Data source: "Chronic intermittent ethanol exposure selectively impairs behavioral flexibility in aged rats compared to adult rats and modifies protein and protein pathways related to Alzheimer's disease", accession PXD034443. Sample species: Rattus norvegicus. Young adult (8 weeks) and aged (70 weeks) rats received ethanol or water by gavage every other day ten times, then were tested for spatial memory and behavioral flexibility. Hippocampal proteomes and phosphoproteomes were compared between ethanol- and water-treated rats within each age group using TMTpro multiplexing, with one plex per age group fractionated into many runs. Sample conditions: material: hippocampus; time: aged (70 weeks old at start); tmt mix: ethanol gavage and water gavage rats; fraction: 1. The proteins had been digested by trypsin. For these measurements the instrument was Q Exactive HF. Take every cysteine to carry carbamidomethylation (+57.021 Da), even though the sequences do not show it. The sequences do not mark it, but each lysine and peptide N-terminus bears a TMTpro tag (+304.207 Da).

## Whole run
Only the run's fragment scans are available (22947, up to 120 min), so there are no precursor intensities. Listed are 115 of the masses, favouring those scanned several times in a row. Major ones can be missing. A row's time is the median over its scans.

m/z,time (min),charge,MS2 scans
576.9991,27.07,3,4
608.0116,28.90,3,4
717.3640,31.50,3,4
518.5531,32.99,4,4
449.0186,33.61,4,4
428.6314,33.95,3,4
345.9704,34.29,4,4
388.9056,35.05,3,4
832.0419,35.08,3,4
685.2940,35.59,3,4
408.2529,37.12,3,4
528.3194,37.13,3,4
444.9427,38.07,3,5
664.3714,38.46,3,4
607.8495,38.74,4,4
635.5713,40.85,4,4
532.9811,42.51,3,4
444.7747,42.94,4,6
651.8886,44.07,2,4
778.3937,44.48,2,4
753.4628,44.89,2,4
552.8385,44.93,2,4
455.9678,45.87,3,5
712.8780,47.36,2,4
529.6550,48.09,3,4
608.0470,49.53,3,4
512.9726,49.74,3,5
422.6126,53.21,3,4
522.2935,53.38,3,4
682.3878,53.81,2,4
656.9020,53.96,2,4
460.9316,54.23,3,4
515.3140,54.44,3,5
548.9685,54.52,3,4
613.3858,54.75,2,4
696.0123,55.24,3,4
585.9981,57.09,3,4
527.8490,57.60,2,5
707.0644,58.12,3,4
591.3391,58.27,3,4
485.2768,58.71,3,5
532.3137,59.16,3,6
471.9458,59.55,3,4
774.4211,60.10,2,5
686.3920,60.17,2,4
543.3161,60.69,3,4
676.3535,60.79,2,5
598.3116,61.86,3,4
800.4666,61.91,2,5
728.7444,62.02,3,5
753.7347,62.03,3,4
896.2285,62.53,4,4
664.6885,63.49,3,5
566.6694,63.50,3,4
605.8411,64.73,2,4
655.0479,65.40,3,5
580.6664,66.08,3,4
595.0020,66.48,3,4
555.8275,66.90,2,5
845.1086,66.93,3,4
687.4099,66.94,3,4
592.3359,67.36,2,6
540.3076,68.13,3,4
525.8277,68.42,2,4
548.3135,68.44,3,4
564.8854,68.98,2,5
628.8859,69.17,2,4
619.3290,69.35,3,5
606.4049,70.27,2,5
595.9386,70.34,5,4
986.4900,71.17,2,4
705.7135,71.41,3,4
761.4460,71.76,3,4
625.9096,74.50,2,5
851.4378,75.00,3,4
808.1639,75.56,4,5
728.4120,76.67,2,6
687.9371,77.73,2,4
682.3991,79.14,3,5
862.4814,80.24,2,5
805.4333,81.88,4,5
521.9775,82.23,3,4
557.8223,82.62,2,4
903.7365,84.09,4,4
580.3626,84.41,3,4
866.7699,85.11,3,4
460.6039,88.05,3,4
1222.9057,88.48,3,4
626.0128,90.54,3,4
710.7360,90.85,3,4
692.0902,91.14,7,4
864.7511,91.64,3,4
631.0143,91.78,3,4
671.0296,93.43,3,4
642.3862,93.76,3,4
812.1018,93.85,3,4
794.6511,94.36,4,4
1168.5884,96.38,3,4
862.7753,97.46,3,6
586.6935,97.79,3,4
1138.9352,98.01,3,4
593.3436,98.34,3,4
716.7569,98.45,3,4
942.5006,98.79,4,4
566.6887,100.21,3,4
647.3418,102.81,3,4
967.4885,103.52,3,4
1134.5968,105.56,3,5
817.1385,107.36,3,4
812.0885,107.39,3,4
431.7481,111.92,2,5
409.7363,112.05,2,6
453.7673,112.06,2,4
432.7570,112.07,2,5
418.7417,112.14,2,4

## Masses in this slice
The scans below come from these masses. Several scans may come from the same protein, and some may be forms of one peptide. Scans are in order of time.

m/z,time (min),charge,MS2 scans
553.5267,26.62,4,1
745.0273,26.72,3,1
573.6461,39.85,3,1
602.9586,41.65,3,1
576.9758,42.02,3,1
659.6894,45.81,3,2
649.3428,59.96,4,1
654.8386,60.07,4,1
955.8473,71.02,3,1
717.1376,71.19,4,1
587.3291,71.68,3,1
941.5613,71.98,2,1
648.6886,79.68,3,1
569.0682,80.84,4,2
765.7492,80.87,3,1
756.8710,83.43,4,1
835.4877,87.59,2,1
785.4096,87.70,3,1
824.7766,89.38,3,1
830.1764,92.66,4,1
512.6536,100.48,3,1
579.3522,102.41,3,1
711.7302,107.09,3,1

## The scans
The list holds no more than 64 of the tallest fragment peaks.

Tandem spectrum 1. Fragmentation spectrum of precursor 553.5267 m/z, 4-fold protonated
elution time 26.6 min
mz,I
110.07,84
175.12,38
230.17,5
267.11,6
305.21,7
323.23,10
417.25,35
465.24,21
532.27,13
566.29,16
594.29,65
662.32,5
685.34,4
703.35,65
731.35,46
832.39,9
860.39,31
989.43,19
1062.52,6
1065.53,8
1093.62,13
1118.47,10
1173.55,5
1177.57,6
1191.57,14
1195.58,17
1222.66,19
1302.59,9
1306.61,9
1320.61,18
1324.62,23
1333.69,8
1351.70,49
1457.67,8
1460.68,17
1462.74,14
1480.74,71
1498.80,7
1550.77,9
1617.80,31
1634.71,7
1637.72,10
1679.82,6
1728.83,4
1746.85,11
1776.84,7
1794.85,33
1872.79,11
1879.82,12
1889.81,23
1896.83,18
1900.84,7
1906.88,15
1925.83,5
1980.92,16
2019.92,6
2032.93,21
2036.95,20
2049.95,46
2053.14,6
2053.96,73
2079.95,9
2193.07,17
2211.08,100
Call: CEHEEEKEDLER
Chance of being right: 99%
Source protein: Rab3 GTPase-activating protein catalytic subunit (Fragments) (Rab3gap1, P69735)
Fragment matches: 110.07 [Imm-H], 175.12 [y1], 267.11 [int(EH)], 305.21 [whole tag], 417.25 [y3], 465.24 [b1], 532.27 [y4], 566.29 [a2], 594.29 [b2], 703.35 [a3], 731.35 [b3], 832.39 [a4], 860.39 [b4], 989.43 [b5], 1093.62 [y6], 1118.47 [b6], 1222.66 [y7], 1333.69 [y8-H2O], 1351.70 [y8], 1462.74 [y9-H2O], 1480.74 [y9], 1550.77 [b7], 1617.80 [y10], 1679.82 [b8], 1728.83 [y11-H2O], 1746.85 [y11], 1776.84 [b9-H2O], 1794.85 [b9], 2211.08 [prec]

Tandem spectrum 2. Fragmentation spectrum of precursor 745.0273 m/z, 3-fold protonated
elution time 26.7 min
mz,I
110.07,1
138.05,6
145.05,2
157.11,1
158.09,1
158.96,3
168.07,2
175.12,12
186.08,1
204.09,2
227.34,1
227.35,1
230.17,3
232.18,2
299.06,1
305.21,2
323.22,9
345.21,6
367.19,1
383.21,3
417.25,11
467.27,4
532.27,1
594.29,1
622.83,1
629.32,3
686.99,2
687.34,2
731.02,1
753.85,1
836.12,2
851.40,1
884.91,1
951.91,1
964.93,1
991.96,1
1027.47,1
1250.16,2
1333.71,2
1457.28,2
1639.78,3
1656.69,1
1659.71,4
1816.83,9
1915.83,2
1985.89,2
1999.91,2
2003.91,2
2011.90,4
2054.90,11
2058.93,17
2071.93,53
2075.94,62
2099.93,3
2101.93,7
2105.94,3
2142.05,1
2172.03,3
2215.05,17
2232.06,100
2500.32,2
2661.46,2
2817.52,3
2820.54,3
Call: CEHEEEKEDLER with a sodium ion in place of a proton (+21.982 Da); the site is not settled
Chance of being right: 40%
Source protein: Rab3 GTPase-activating protein catalytic subunit (Fragments) (Rab3gap1, P69735), if the peptide is right
Fragment matches: 110.07 [Imm-H], 157.11 [y1-H2O], 158.09 [y1-NH3], 175.12 [y1], 305.21 [whole tag], 417.25 [y3], 532.27 [y4], 594.29 [b2], 622.83 [y7++], 687.34 [y8++], 851.40 [b8++], 884.91 [y11++], 1639.78 [y10], 1816.83 [b9]

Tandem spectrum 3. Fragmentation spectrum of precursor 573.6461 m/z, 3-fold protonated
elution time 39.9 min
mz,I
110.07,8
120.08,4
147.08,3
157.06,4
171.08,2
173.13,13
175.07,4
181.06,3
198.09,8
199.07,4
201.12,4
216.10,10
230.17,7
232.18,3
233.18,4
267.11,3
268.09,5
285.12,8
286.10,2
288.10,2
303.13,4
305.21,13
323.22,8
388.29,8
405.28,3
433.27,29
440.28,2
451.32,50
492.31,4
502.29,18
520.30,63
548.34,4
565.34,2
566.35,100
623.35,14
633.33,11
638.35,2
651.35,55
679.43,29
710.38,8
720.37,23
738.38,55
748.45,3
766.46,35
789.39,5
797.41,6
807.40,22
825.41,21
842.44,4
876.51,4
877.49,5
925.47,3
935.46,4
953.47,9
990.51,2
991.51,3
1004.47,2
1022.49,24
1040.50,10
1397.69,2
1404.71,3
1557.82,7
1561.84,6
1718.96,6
Call: QSMSSQSLDK
Chance of being right: 99%
Source protein: Amyloid-beta A4 precursor protein-binding family A member 1 (Apba1, O35430)
Fragment matches: 147.08 [int(SS-CO)], 157.06 [int(SS-H2O)], 173.13 [int(SL-CO)], 175.07 [int(SS)], 198.09 [int(SQ-H2O)], 201.12 [int(SL)], 216.10 [int(SQ)], 285.12 [int(SSQ-H2O)], 303.13 [int(SSQ)], 305.21 [whole tag], 405.28 [a1], 433.27 [b1], 451.32 [y1], 492.31 [a2], 502.29 [b2-H2O], 520.30 [b2], 548.34 [y2-H2O], 566.35 [y2], 623.35 [a3], 633.33 [b3-H2O], 651.35 [b3], 679.43 [y3], 710.38 [a4], 720.37 [b4-H2O], 738.38 [b4], 748.45 [y4-H2O], 766.46 [y4], 797.41 [a5], 807.40 [b5-H2O], 825.41 [b5], 876.51 [y5-H2O], 877.49 [y5-NH3], 925.47 [a6], 935.46 [b6-H2O], 953.47 [b6], 1022.49 [b7-H2O], 1040.50 [b7]

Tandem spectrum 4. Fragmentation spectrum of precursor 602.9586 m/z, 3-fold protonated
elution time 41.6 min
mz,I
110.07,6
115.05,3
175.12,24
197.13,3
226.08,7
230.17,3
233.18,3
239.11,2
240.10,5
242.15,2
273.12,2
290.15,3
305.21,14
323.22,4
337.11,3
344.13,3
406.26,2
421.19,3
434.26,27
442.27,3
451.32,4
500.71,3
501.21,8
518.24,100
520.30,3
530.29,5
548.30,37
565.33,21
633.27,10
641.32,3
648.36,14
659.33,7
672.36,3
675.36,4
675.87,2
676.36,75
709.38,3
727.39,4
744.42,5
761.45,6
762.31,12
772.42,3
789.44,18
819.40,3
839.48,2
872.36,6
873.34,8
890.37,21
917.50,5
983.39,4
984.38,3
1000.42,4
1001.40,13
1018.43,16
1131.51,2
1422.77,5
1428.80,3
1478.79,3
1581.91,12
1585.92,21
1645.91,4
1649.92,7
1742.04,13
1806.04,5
Call: ENQLQQEDPMDR
Chance of being right: 99%
Source protein: RAB GTPase activating protein 1-like (Rabgap1l, A0A8I6GAC9)
Fragment matches: 175.12 [y1], 242.15 [int(QL)], 273.12 [y2-NH3], 290.15 [y2], 305.21 [whole tag], 344.13 [int(DPM)], 406.26 [a1], 421.19 [y3], 434.26 [b1], 500.71 [y8-H2O++], 501.21 [y4-NH3], 518.24 [y4], 520.30 [a2], 530.29 [b2-H2O], 548.30 [b2], 633.27 [y5], 648.36 [a3], 659.33 [b3-NH3], 676.36 [b3], 761.45 [a4], 762.31 [y6], 772.42 [b4-NH3], 789.44 [b4], 872.36 [y7-H2O], 873.34 [y7-NH3], 890.37 [y7], 917.50 [b5], 1000.42 [y8-H2O], 1001.40 [y8-NH3], 1018.43 [y8], 1131.51 [y9]

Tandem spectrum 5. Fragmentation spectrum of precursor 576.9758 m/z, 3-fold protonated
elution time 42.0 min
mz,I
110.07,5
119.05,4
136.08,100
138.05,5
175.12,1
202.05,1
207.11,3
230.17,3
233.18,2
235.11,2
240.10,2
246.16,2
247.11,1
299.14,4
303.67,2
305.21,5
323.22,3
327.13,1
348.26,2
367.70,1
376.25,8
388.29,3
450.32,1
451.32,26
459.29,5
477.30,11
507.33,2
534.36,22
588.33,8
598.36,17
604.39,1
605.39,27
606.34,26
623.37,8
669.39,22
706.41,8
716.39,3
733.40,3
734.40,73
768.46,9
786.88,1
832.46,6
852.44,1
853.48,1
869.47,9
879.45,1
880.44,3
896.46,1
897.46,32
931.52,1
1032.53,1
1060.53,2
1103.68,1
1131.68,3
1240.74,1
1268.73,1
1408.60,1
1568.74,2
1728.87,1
Call: ATEQYYAM(ox)K
Chance of being right: 99%
Source protein: cAMP-dependent protein kinase catalytic subunit beta (Prkacb, P68182)
Fragment matches: 136.08 [Imm-Y], 207.11 [int(YA-CO)], 235.11 [int(YA)], 299.14 [int(YY-CO)], 305.21 [whole tag], 327.13 [int(YY)], 348.26 [a1], 376.25 [b1], 451.32 [y1], 459.29 [b2-H2O], 477.30 [b2], 534.36 [y2-CH4SO], 588.33 [b3-H2O], 598.36 [y2], 605.39 [y3-CH4SO], 606.34 [b3], 669.39 [y3], 706.41 [a4], 716.39 [b4-H2O], 734.40 [b4], 768.46 [y4-CH4SO], 832.46 [y4], 869.47 [a5], 879.45 [b5-H2O], 880.44 [b5-NH3], 897.46 [b5], 931.52 [y5-CH4SO], 1032.53 [a6], 1060.53 [b6]

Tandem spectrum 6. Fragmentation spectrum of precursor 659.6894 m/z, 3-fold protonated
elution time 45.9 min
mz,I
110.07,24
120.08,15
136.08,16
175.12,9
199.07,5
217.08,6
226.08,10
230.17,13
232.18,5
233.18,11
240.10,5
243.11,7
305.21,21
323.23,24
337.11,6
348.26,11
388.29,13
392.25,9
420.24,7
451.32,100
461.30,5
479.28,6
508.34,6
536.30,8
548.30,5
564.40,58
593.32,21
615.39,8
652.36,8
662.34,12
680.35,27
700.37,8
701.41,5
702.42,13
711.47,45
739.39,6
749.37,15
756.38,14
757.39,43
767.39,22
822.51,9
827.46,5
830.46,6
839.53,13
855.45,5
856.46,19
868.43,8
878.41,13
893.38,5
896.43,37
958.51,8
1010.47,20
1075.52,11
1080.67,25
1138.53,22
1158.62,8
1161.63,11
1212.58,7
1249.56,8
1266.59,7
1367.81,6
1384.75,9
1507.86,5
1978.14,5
Call: SSNSSENQQFLK
Chance of being right: 99%
Source protein: MAP kinase-activating death domain protein (Madd, O08873)
Fragment matches: 120.08 [Imm-F], 199.07 [int(SE-H2O)], 217.08 [int(SE)], 243.11 [int(NQ)], 305.21 [whole tag], 392.25 [b1], 451.32 [y1], 479.28 [b2], 564.40 [y2], 593.32 [b3], 652.36 [a4], 662.34 [b4-H2O], 680.35 [b4], 711.47 [y3], 739.39 [a5], 749.37 [b5-H2O], 767.39 [b5], 822.51 [y4-NH3], 839.53 [y4], 868.43 [a6], 878.41 [b6-H2O], 896.43 [b6], 1010.47 [b7], 1138.53 [b8], 1249.56 [b9-NH3], 1266.59 [b9]

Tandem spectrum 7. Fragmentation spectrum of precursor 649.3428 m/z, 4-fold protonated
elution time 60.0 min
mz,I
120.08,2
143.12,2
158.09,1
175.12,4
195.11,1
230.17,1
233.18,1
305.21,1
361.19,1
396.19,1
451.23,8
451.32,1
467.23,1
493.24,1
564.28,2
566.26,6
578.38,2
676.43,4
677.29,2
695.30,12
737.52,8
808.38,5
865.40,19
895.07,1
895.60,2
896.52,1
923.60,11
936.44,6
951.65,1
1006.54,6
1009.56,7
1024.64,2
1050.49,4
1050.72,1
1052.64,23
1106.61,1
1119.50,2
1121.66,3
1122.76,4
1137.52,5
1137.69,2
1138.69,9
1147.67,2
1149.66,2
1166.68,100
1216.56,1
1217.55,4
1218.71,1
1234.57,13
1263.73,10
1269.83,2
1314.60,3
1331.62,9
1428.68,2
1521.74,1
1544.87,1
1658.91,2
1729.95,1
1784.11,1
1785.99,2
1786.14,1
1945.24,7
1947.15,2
Call: KWENPPPSNAGLEDFER
Chance of being right: 99%
Source protein: cAMP-dependent protein kinase catalytic subunit beta (Prkacb, P68182)
Fragment matches: 120.08 [Imm-F], 158.09 [y1-NH3], 175.12 [y1], 195.11 [int(PP)], 305.21 [whole tag], 396.19 [int(PPSN)], 451.23 [y3], 467.23 [int(PPSNA)], 493.24 [int(PPPSN)], 564.28 [int(PPPSNA)], 566.26 [y4], 677.29 [y5-H2O], 695.30 [y5], 737.52 [b1], 808.38 [y6], 865.40 [y7], 895.60 [a2], 923.60 [b2], 936.44 [y8], 1006.54 [b13-NH3++], 1024.64 [a3], 1050.49 [y9], 1052.64 [b3], 1119.50 [y10-H2O], 1137.52 [y10], 1138.69 [a4], 1149.66 [b4-NH3], 1166.68 [b4], 1216.56 [y11-H2O], 1217.55 [y11-NH3], 1234.57 [y11], 1263.73 [b5], 1314.60 [y12-NH3], 1331.62 [y12], 1428.68 [y13], 1544.87 [b8], 1658.91 [b9], 1729.95 [b10]

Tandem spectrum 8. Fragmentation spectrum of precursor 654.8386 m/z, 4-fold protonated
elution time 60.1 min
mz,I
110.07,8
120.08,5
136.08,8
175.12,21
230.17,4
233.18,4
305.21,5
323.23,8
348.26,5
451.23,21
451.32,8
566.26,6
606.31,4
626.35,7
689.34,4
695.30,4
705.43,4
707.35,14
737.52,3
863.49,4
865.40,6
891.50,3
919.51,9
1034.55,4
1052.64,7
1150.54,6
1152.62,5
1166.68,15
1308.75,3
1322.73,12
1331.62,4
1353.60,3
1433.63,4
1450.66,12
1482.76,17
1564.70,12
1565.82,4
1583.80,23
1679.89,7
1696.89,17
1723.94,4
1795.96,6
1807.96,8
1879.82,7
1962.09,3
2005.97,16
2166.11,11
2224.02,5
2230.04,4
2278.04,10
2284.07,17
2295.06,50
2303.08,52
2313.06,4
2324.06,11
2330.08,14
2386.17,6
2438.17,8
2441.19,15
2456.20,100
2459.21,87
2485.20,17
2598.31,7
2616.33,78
Call: unknown

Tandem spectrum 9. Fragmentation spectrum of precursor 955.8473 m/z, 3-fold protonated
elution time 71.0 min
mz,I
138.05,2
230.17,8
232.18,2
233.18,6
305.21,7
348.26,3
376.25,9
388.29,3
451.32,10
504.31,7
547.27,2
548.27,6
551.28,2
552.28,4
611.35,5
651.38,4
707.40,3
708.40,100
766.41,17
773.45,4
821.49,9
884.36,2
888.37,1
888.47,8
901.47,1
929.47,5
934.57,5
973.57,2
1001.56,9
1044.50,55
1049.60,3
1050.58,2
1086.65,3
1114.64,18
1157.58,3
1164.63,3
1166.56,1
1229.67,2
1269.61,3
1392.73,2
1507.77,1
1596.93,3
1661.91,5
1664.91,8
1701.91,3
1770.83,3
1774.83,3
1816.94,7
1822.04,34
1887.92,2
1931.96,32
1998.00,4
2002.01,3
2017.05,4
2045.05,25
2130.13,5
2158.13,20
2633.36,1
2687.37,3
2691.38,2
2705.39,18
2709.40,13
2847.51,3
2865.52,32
Call: AQFDYDPQKDDLIPCK
Chance of being right: 99%
Source protein: 55 kDa erythrocyte membrane protein (Mpp1, Q6F6B2)
Fragment matches: 305.21 [whole tag], 348.26 [a1], 376.25 [b1], 451.32 [y1], 504.31 [b2], 611.35 [y2], 651.38 [b3], 708.40 [y3], 766.41 [b4], 773.45 [int(DPQK)], 821.49 [y4], 888.47 [int(PQKDD)], 901.47 [a5], 929.47 [b5], 934.57 [y5], 1001.56 [int(PQKDDL)], 1044.50 [b6], 1049.60 [y6], 1164.63 [y7], 1269.61 [b8], 1596.93 [y8], 1701.91 [b9], 1816.94 [b10], 1822.04 [y10], 1931.96 [b11], 2017.05 [a12], 2045.05 [b12], 2130.13 [a13], 2158.13 [b13], 2865.52 [prec]

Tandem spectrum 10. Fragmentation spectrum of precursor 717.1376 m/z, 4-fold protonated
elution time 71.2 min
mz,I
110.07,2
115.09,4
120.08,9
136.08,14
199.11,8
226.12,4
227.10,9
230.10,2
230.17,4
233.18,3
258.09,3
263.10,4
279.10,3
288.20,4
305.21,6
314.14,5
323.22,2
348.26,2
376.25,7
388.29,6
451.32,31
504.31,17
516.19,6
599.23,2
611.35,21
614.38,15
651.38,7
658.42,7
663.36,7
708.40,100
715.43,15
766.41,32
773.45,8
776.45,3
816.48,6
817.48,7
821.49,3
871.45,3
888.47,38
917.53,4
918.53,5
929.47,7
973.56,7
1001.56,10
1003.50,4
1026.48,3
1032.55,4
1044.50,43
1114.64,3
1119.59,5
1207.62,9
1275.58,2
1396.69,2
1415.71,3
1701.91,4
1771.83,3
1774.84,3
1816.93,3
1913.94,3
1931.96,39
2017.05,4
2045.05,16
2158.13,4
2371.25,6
The same neutral mass as scan 9, at another charge and at about the same time. The peaks in common include that scan's b10, b11, b12, b13, y1, y2, y3 and y4.
Call: AQFDYDPQKDDLIPCK
Chance of being right: 99%
Source protein: 55 kDa erythrocyte membrane protein (Mpp1, Q6F6B2)
Fragment matches: 120.08 [Imm-F], 136.08 [Imm-Y], 226.12 [int(PQ)], 230.10 [int(PC-CO)], 258.09 [int(PC)], 263.10 [int(FD)], 279.10 [int(DY)], 305.21 [whole tag], 348.26 [a1], 376.25 [b1], 451.32 [y1], 504.31 [b2], 611.35 [y2], 651.38 [b3], 658.42 [int(PQK)], 663.36 [int(KDD)], 708.40 [y3], 766.41 [b4], 773.45 [int(DPQK)], 776.45 [int(KDDL)], 821.49 [y4], 888.47 [int(PQKDD)], 929.47 [b5], 1001.56 [int(PQKDDL)], 1026.48 [b6-H2O], 1044.50 [b6], 1119.59 [b14-NH3++], 1701.91 [b9], 1816.93 [b10], 1913.94 [b11-H2O], 1931.96 [b11], 2017.05 [a12], 2045.05 [b12], 2158.13 [b13]

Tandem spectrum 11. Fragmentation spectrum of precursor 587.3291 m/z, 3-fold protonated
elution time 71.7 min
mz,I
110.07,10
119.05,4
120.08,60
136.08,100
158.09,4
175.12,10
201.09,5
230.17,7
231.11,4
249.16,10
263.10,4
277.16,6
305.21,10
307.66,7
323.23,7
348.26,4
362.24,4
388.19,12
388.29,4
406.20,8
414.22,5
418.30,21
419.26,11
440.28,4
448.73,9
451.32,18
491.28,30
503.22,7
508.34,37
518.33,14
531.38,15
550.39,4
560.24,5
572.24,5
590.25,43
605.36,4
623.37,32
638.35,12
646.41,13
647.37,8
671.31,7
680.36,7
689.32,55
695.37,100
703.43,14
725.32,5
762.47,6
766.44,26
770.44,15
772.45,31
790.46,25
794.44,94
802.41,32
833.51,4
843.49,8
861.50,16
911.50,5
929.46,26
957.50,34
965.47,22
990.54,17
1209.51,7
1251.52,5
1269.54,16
Call: LLDGSAEFDGK
Chance of being right: 99%
Source protein: Immunoglobulin superfamily member 21 (Igsf21, M0RAS4)
Fragment matches: 120.08 [Imm-F], 305.21 [whole tag], 418.30 [b1], 451.32 [y1], 508.34 [y2], 531.38 [b2], 605.36 [y3-H2O], 623.37 [y3], 646.41 [b3], 703.43 [b4], 762.47 [a5], 770.44 [y4], 772.45 [b5-H2O], 790.46 [b5], 833.51 [a6], 843.49 [b6-H2O], 861.50 [b6], 990.54 [b7]

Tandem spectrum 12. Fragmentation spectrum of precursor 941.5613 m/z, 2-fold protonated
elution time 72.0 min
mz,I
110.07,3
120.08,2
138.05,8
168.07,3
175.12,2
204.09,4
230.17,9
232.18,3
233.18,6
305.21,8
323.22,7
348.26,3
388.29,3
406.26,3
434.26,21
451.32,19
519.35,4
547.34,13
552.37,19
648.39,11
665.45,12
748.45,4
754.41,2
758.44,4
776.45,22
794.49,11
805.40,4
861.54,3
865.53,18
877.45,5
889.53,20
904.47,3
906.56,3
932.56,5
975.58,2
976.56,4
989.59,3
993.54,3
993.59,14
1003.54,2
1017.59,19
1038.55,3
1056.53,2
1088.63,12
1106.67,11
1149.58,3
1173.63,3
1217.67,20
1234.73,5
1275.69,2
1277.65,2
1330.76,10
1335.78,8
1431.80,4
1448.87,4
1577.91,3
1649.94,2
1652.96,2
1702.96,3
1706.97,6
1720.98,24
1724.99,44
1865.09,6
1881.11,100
Call: EITQLQAEITK
Chance of being right: 99%
Source protein: Huntingtin-associated protein 1 (Hap1, P54256)
Fragment matches: 305.21 [whole tag], 406.26 [a1], 434.26 [b1], 451.32 [y1], 519.35 [a2], 547.34 [b2], 552.37 [y2], 648.39 [b3], 665.45 [y3], 748.45 [a4], 758.44 [b4-H2O], 776.45 [b4], 794.49 [y4], 861.54 [a5], 865.53 [y5], 889.53 [b5], 932.56 [prec-H2O++], 975.58 [y6-H2O], 976.56 [y6-NH3], 989.59 [a6], 993.59 [y6], 1017.59 [b6], 1088.63 [b7], 1106.67 [y7], 1217.67 [b8], 1234.73 [y8], 1330.76 [b9], 1335.78 [y9], 1431.80 [b10], 1448.87 [y10]

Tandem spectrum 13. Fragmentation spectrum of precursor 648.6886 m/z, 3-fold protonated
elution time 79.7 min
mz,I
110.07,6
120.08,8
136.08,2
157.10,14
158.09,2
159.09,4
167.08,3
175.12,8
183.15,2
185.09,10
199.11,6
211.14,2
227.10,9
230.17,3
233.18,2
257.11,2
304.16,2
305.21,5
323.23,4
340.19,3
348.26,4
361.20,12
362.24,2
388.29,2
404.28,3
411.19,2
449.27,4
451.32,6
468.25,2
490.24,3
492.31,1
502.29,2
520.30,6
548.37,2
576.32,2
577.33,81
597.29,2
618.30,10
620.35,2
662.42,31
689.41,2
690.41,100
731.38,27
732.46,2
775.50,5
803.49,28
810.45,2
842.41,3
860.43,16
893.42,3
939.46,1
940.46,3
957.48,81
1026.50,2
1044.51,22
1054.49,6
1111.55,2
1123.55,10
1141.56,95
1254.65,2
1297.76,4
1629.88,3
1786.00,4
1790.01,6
Call: GSAGLLPSPELQEWR
Chance of being right: 99%
Source protein: 55 kDa erythrocyte membrane protein (Mpp1, Q6F6B2)
Fragment matches: 157.10 [int(PS-CO)], 158.09 [y1-NH3], 159.09 [Imm-W], 167.08 [int(PS-H2O)], 175.12 [y1], 183.15 [int(LP-CO)], 185.09 [int(PS)], 199.11 [int(PE-CO)], 211.14 [int(LP)], 227.10 [int(PE)], 305.21 [whole tag], 340.19 [int(PEL)], 361.20 [y2], 362.24 [b1], 411.19 [int(PSPE)], 449.27 [b2], 468.25 [int(PELQ)], 490.24 [y3], 492.31 [a3], 502.29 [b3-H2O], 520.30 [b3], 577.33 [b4], 597.29 [int(PELQE)], 618.30 [y4], 662.42 [a5], 690.41 [b5], 731.38 [y5], 775.50 [a6], 803.49 [b6], 842.41 [y6-H2O], 860.43 [y6], 939.46 [y7-H2O], 940.46 [y7-NH3], 957.48 [y7], 1026.50 [y8-H2O], 1044.51 [y8], 1123.55 [y9-H2O], 1141.56 [y9], 1254.65 [y10]

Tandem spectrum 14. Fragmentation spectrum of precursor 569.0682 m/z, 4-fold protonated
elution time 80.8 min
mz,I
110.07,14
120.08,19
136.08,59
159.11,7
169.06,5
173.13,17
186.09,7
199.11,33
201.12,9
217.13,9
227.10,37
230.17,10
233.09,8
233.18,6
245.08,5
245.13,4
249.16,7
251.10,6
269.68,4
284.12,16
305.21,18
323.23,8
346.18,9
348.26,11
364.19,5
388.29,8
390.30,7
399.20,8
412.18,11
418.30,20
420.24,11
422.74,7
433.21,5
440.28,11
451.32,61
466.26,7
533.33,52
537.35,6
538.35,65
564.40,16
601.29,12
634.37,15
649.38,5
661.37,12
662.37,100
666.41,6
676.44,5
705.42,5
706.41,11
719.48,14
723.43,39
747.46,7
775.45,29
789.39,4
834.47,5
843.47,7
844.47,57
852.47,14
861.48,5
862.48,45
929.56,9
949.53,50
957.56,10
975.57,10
Call: IDELSLYSVPEGQSK
Chance of being right: 99%
Source protein: MICOS complex subunit (Apoo, M0R7V3)
Fragment matches: 136.08 [Imm-Y], 173.13 [int(LS-CO)], 186.09 [int(GQ)], 199.11 [int(PE-CO)], 201.12 [int(LS)], 227.10 [int(PE)], 233.09 [int(YS-H2O)], 245.08 [int(DE)], 251.10 [int(YS)], 269.68 [y2++], 284.12 [int(PEG)], 305.21 [whole tag], 346.18 [int(SLY-H2O)], 364.19 [int(SLY)], 390.30 [a1], 412.18 [int(PEGQ)], 418.30 [b1], 451.32 [y1], 466.26 [y6-H2O++], 533.33 [b2], 538.35 [y2], 634.37 [a3], 649.38 [y3-NH3], 662.37 [b3], 666.41 [y3], 705.42 [y4-H2O], 706.41 [y4-NH3], 723.43 [y4], 747.46 [a4], 775.45 [b4], 834.47 [y5-H2O], 844.47 [b5-H2O], 852.47 [y5], 862.48 [b5], 949.53 [y6], 957.56 [b6-H2O], 975.57 [b6]

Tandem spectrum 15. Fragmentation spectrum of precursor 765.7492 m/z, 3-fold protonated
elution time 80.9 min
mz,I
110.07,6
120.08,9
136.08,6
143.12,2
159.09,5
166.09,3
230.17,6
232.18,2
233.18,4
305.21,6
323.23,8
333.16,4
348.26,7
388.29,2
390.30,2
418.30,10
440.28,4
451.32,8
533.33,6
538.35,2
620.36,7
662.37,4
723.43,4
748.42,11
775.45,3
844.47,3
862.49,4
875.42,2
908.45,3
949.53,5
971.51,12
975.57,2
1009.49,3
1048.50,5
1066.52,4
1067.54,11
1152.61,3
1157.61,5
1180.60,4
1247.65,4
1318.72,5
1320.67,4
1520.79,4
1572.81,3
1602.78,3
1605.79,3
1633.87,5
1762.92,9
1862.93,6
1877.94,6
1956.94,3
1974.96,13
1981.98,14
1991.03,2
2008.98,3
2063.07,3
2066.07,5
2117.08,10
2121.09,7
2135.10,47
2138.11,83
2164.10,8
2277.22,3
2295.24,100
Relative to scan 14, the neutral mass is about 21.98 Da heavier. Recurring here: that scan's b2, b3, b4, b5, b6, y1, y2 and y4. Shifted by that mass: scan 14's y6 to 971.51.
Call: IDELSLYSVPEGQSK and a sodium ion in place of a proton (+21.982 Da), position not fixed by the fragments
Chance of being right: 90%
Source protein: MICOS complex subunit (Apoo, M0R7V3)
Fragment matches: 136.08 [Imm-Y], 305.21 [whole tag], 390.30 [a1], 418.30 [b1], 451.32 [y1], 533.33 [b2], 538.35 [y2], 662.37 [b3], 723.43 [y4], 775.45 [b4], 844.47 [b5-H2O], 862.49 [b5], 971.51 [y6], 975.57 [b6], 1157.61 [y8], 1320.67 [y9], 1520.79 [y11], 1572.81 [b11], 1633.87 [y12], 1762.92 [y13], 1877.94 [y14], 2295.24 [prec]

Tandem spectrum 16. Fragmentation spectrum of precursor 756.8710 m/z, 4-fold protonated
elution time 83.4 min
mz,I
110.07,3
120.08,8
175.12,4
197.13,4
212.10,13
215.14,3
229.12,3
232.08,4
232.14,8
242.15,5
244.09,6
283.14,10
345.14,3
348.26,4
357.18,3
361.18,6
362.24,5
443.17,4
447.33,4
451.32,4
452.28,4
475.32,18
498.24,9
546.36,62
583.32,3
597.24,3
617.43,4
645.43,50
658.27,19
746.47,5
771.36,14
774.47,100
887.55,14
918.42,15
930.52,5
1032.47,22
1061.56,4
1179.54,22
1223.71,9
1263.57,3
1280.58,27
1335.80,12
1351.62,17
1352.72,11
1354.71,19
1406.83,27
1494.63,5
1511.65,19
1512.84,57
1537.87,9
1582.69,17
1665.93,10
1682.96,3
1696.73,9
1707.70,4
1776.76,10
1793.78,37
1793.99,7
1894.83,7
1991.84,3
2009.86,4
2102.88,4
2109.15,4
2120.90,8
Call: GIAVEIQDTPNACATFNFLCHEGR
Chance of being right: 99%
Source protein: NADH dehydrogenase [ubiquinone] 1 alpha subcomplex assembly factor 3 (Ndufaf3, O08776)
Fragment matches: 110.07 [Imm-H], 120.08 [Imm-F], 175.12 [y1], 212.10 [int(PN)], 229.12 [int(VE)], 232.08 [int(AC)], 232.14 [y2], 242.15 [int(IQ)], 244.09 [int(QD)], 283.14 [int(PNA)], 345.14 [int(QDT)], 357.18 [int(IQD)], 361.18 [y3], 362.24 [b1], 443.17 [int(PNAC)], 447.33 [a2], 475.32 [b2], 498.24 [y4], 546.36 [b3], 617.43 [a4], 645.43 [b4], 658.27 [y5], 746.47 [a5], 771.36 [y6], 774.47 [b5], 887.55 [b6], 918.42 [y7], 1032.47 [y8], 1179.54 [y9], 1263.57 [y10-NH3], 1280.58 [y10], 1351.62 [y11], 1494.63 [y12-NH3], 1511.65 [y12], 1582.69 [y13], 1696.73 [y14], 1776.76 [y15-NH3], 1793.78 [y15], 1894.83 [y16], 1991.84 [y17-H2O], 2009.86 [y17], 2120.90 [y18-NH3]

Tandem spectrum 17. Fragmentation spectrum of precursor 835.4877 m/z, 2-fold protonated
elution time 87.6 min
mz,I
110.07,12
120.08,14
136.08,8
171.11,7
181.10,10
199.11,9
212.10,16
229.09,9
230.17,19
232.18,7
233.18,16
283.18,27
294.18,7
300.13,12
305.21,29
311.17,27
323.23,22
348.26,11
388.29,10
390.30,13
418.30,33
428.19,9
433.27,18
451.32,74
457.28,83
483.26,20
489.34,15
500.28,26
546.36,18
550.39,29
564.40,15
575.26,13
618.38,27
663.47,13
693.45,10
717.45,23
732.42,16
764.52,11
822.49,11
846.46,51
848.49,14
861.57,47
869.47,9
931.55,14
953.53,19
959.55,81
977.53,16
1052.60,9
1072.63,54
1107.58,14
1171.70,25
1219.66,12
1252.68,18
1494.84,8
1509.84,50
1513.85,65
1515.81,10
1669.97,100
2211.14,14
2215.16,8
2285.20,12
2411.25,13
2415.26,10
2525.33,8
Call: IAEVMEELK
Chance of being right: 99%
Source protein: Kinase non-catalytic C-lobe domain-containing protein 1 (Kndc1, D4A8Q2)
Fragment matches: 305.21 [whole tag], 390.30 [a1], 418.30 [b1], 451.32 [y1], 489.34 [b2], 564.40 [y2], 618.38 [b3], 693.45 [y3], 717.45 [b4], 822.49 [y4], 848.49 [b5], 953.53 [y5], 977.53 [b6], 1052.60 [y6], 1219.66 [b8], 1252.68 [y8], 1669.97 [prec]

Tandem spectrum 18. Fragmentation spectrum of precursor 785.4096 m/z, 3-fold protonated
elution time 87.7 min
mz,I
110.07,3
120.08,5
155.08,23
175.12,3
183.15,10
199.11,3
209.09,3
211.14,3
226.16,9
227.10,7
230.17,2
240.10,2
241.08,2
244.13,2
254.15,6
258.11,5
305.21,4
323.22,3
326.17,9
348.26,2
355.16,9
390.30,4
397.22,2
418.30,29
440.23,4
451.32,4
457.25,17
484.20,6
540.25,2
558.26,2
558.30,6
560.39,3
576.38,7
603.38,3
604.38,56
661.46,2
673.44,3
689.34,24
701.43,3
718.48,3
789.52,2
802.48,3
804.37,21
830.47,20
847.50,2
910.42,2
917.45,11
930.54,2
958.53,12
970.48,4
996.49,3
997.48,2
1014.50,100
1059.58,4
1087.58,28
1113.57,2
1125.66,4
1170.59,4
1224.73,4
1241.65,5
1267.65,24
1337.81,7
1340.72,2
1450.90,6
Call: LWPEQEPGVPLDMTPGAGR
Chance of being right: 99%
Source protein: Kinase non-catalytic C-lobe domain-containing protein 1 (Kndc1, D4A8Q2)
Fragment matches: 155.08 [int(PG)], 175.12 [y1], 183.15 [int(PL-CO)], 199.11 [int(TP)], 209.09 [int(PE-H2O)], 211.14 [int(PL)], 227.10 [int(PE)], 240.10 [int(EQ-H2O)], 254.15 [int(PGV)], 258.11 [int(EQ)], 305.21 [whole tag], 326.17 [int(PLD)], 355.16 [int(PEQ)], 390.30 [a1], 418.30 [b1], 440.23 [y5-NH3], 457.25 [y5], 484.20 [int(PEQE)], 558.26 [int(PLDMT)], 558.30 [y6], 576.38 [a2], 604.38 [b2], 673.44 [a3], 689.34 [y7], 701.43 [b3], 802.48 [a4], 804.37 [y8], 830.47 [b4], 917.45 [y9], 930.54 [a5], 958.53 [b5], 996.49 [y10-H2O], 997.48 [y10-NH3], 1014.50 [y10], 1059.58 [a6], 1087.58 [b6], 1113.57 [y11], 1170.59 [y12], 1241.65 [b8], 1267.65 [y13], 1340.72 [b9]

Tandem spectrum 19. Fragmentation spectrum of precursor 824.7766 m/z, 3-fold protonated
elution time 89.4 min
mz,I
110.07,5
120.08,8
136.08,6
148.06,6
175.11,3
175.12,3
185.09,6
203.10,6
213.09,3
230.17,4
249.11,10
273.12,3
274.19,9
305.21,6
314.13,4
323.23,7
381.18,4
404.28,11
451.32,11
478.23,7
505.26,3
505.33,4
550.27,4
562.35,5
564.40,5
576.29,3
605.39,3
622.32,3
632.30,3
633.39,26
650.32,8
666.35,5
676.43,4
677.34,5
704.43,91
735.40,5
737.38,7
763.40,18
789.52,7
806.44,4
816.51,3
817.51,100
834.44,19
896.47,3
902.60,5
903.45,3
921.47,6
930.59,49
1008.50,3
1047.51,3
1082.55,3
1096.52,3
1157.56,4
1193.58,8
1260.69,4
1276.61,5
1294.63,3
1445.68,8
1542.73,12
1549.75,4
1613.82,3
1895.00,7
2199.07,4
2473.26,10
Call: VTGAALIPPPGETALASSGQTTE
Chance of being right: 90%
Source protein: NADH dehydrogenase [ubiquinone] 1 alpha subcomplex assembly factor 3 (Ndufaf3, O08776)
Fragment matches: 148.06 [y1], 175.11 [int(TT-CO)], 185.09 [int(TT-H2O)], 203.10 [int(TT)], 249.11 [y2], 273.12 [int(SGQ)], 305.21 [whole tag], 381.18 [int(PPGE)], 404.28 [b1], 478.23 [int(PPPGE)], 505.33 [b2], 562.35 [b3], 605.39 [a4], 633.39 [b4], 676.43 [a5], 704.43 [b5], 789.52 [a6], 817.51 [b6], 902.60 [a7], 930.59 [b7], 1445.68 [y15], 1542.73 [y16]

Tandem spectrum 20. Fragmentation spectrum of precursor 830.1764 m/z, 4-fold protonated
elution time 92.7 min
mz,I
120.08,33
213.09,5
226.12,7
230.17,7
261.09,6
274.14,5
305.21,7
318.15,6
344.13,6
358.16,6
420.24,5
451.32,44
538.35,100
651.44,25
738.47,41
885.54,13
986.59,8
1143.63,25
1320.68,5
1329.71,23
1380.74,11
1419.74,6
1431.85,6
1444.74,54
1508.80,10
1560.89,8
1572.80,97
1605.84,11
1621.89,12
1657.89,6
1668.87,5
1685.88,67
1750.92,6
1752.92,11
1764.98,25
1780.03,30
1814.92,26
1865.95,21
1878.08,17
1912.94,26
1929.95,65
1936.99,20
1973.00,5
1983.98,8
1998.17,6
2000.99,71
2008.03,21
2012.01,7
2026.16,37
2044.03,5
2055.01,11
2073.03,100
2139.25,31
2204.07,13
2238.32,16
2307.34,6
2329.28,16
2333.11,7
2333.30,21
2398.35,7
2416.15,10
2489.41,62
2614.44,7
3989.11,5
Call: DKGSM(ox)WDQLEDAAMETFSISK
Chance of being right: 99%
Source protein: MAP kinase-activating death domain protein (Madd, O08873)
Fragment matches: 120.08 [Imm-F], 261.09 [int(ME)], 305.21 [whole tag], 358.16 [int(LED)], 420.24 [b1], 451.32 [y1], 538.35 [y2], 651.44 [y3], 738.47 [y4], 885.54 [y5], 986.59 [y6], 1143.63 [b5], 1329.71 [b6], 1380.74 [b7-CH4SO], 1444.74 [b7], 1508.80 [b8-CH4SO], 1572.80 [b8], 1621.89 [b9-CH4SO], 1657.89 [a9], 1668.87 [b9-NH3], 1685.88 [b9], 1750.92 [b10-CH4SO], 1814.92 [b10], 1865.95 [b11-CH4SO], 1912.94 [b11-NH3], 1929.95 [b11], 1936.99 [b12-CH4SO], 1973.00 [a12], 1983.98 [b12-NH3], 2000.99 [b12], 2008.03 [b13-CH4SO], 2055.01 [b13-NH3], 2416.15 [b16-NH3]

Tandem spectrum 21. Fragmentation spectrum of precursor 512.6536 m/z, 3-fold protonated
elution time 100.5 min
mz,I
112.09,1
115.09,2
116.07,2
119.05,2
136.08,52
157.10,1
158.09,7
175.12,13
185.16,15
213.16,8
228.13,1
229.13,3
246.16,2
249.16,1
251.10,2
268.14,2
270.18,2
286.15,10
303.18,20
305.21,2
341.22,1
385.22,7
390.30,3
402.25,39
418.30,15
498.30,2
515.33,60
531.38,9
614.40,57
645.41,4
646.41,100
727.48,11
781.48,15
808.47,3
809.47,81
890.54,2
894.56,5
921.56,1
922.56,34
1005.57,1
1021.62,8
Call: LLDYLVIVGAR
Chance of being right: 99%
Source protein: MAP kinase-activating death domain protein (Madd, O08873)
Fragment matches: 112.09 [Imm-R-NH3], 136.08 [Imm-Y], 157.10 [int(VG)], 158.09 [y1-NH3], 175.12 [y1], 185.16 [int(LV-CO)], 213.16 [int(LV)], 228.13 [int(VGA)], 229.13 [y2-NH3], 246.16 [y2], 270.18 [int(IVG)], 286.15 [y3-NH3], 303.18 [y3], 305.21 [whole tag], 341.22 [int(IVGA)], 385.22 [y4-NH3], 390.30 [a1], 402.25 [y4], 418.30 [b1], 498.30 [y5-NH3], 515.33 [y5], 531.38 [b2], 614.40 [y6], 646.41 [b3], 727.48 [y7], 781.48 [a4], 809.47 [b4], 890.54 [y8], 894.56 [a5], 922.56 [b5], 1005.57 [y9], 1021.62 [b6]

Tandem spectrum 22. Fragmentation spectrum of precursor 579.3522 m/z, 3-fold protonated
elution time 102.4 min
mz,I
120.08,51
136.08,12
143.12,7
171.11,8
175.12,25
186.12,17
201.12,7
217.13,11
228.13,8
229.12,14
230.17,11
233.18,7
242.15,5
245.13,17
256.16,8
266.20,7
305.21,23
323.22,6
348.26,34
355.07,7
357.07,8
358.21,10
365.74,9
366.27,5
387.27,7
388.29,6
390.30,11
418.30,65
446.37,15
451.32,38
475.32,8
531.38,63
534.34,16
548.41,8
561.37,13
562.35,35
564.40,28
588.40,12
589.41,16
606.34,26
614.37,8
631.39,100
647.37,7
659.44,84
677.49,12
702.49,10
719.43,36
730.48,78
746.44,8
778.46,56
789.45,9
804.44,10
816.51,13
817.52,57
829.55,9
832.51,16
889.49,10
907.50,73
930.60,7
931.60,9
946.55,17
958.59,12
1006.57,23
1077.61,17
Call: ILQAVEFPFLVR
Chance of being right: 99%
Source protein: cAMP-dependent protein kinase catalytic subunit beta (Prkacb, P68182)
Fragment matches: 120.08 [Imm-F], 143.12 [int(AV-CO)], 171.11 [int(AV)], 175.12 [y1], 201.12 [int(VE-CO)], 217.13 [int(FP-CO)], 229.12 [int(VE)], 242.15 [int(LQ)], 245.13 [int(FP)], 305.21 [whole tag], 358.21 [int(PFL)], 387.27 [y3], 390.30 [a1], 418.30 [b1], 531.38 [b2], 534.34 [y4], 614.37 [y5-NH3], 631.39 [y5], 659.44 [b3], 702.49 [a4], 730.48 [b4], 778.46 [y6], 829.55 [b5], 889.49 [y7-H2O], 907.50 [y7], 930.60 [a6], 958.59 [b6], 1006.57 [y8], 1077.61 [y9]

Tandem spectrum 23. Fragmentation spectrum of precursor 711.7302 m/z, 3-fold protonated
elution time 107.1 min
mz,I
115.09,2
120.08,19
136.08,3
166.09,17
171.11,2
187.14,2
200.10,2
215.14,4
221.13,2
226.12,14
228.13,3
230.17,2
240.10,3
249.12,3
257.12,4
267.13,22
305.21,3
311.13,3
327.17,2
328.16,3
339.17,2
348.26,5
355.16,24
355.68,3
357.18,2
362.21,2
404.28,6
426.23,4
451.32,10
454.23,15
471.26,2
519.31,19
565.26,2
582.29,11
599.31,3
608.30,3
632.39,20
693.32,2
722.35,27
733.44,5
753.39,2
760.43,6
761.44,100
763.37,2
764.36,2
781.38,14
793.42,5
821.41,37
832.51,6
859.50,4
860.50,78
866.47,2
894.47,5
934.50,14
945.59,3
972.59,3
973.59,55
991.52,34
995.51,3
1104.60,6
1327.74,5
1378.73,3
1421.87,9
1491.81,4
Call: VDIEVLPQEVQQALTF
Chance of being right: 99%
Source protein: MAP kinase-activating death domain protein (Madd, O08873)
Fragment matches: 120.08 [Imm-F], 166.09 [y1], 187.14 [int(LT-CO)], 200.10 [int(QA)], 215.14 [int(LT)], 226.12 [int(PQ)], 228.13 [int(VQ)], 249.12 [y2-H2O], 257.12 [int(QQ)], 267.13 [y2], 305.21 [whole tag], 328.16 [int(QQA)], 339.17 [int(QEV-H2O)], 355.16 [int(PQE)], 357.18 [int(QEV)], 362.21 [y3-H2O], 404.28 [b1], 454.23 [int(PQEV)], 519.31 [b2], 582.29 [int(PQEVQ)], 632.39 [b3], 733.44 [a4], 761.44 [b4], 832.51 [a5], 860.50 [b5], 945.59 [a6], 973.59 [b6], 1327.74 [b9]

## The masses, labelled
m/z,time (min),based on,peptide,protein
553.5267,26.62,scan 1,CEHEEEKEDLER,Rab3gap1
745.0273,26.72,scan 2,CEHEEEKEDLER + a sodium ion in place of a proton (+21.982 Da) (site open) (only a guess),"Rab3gap1, if the peptide is right"
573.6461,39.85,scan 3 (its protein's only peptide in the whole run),QSMSSQSLDK,Apba1 (rests on one peptide)
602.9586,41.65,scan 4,ENQLQQEDPMDR,Rabgap1l
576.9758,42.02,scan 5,ATEQYYAM(ox)K,Prkacb
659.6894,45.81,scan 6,SSNSSENQQFLK,Madd
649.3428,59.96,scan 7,KWENPPPSNAGLEDFER,Prkacb
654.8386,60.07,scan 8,unassigned,-
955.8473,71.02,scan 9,AQFDYDPQKDDLIPCK,Mpp1
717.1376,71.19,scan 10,AQFDYDPQKDDLIPCK,Mpp1
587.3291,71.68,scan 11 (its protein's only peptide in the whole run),LLDGSAEFDGK,Igsf21 (rests on one peptide)
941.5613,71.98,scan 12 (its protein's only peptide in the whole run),EITQLQAEITK,Hap1 (rests on one peptide)
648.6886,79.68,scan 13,GSAGLLPSPELQEWR,Mpp1
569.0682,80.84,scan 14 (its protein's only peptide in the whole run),IDELSLYSVPEGQSK,Apoo (rests on one peptide)
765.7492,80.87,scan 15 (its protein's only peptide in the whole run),IDELSLYSVPEGQSK with a sodium ion in place of a proton (+21.982 Da); the site is not settled,Apoo (rests on one peptide)
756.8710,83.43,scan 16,GIAVEIQDTPNACATFNFLCHEGR,Ndufaf3
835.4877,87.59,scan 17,IAEVMEELK,Kndc1
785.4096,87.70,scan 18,LWPEQEPGVPLDMTPGAGR,Kndc1
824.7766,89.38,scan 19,VTGAALIPPPGETALASSGQTTE,Ndufaf3
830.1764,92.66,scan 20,DKGSM(ox)WDQLEDAAMETFSISK,Madd
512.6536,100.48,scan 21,LLDYLVIVGAR,Madd
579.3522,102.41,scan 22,ILQAVEFPFLVR,Prkacb
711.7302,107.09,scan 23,VDIEVLPQEVQQALTF,Madd

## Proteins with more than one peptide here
- Scans 5, 7 and 22: 3 peptides of cAMP-dependent protein kinase catalytic subunit beta (Prkacb, P68182). These scans cover residues 30-46, 65-73 and 95-106 of its 351 residues.
- Scans 6, 20, 21 and 23: 4 peptides of MAP kinase-activating death domain protein (Madd, O08873). These scans cover residues 10-20, 266-281, 914-925 and 1247-1267 of its 1602 residues.
- Scans 9, 10 and 13: 2 peptides of 55 kDa erythrocyte membrane protein (Mpp1, Q6F6B2). These scans cover residues 166-181 and 214-228 of its 467 residues.
- Scans 16 and 19: 2 peptides of NADH dehydrogenase [ubiquinone] 1 alpha subcomplex assembly factor 3 (Ndufaf3, O08776). These scans cover residues 139-185 of its 185 residues.
- Scans 17 and 18: 2 peptides of Kinase non-catalytic C-lobe domain-containing protein 1 (Kndc1, D4A8Q2). These scans cover residues 373-391 and 1602-1610 of its 1742 residues.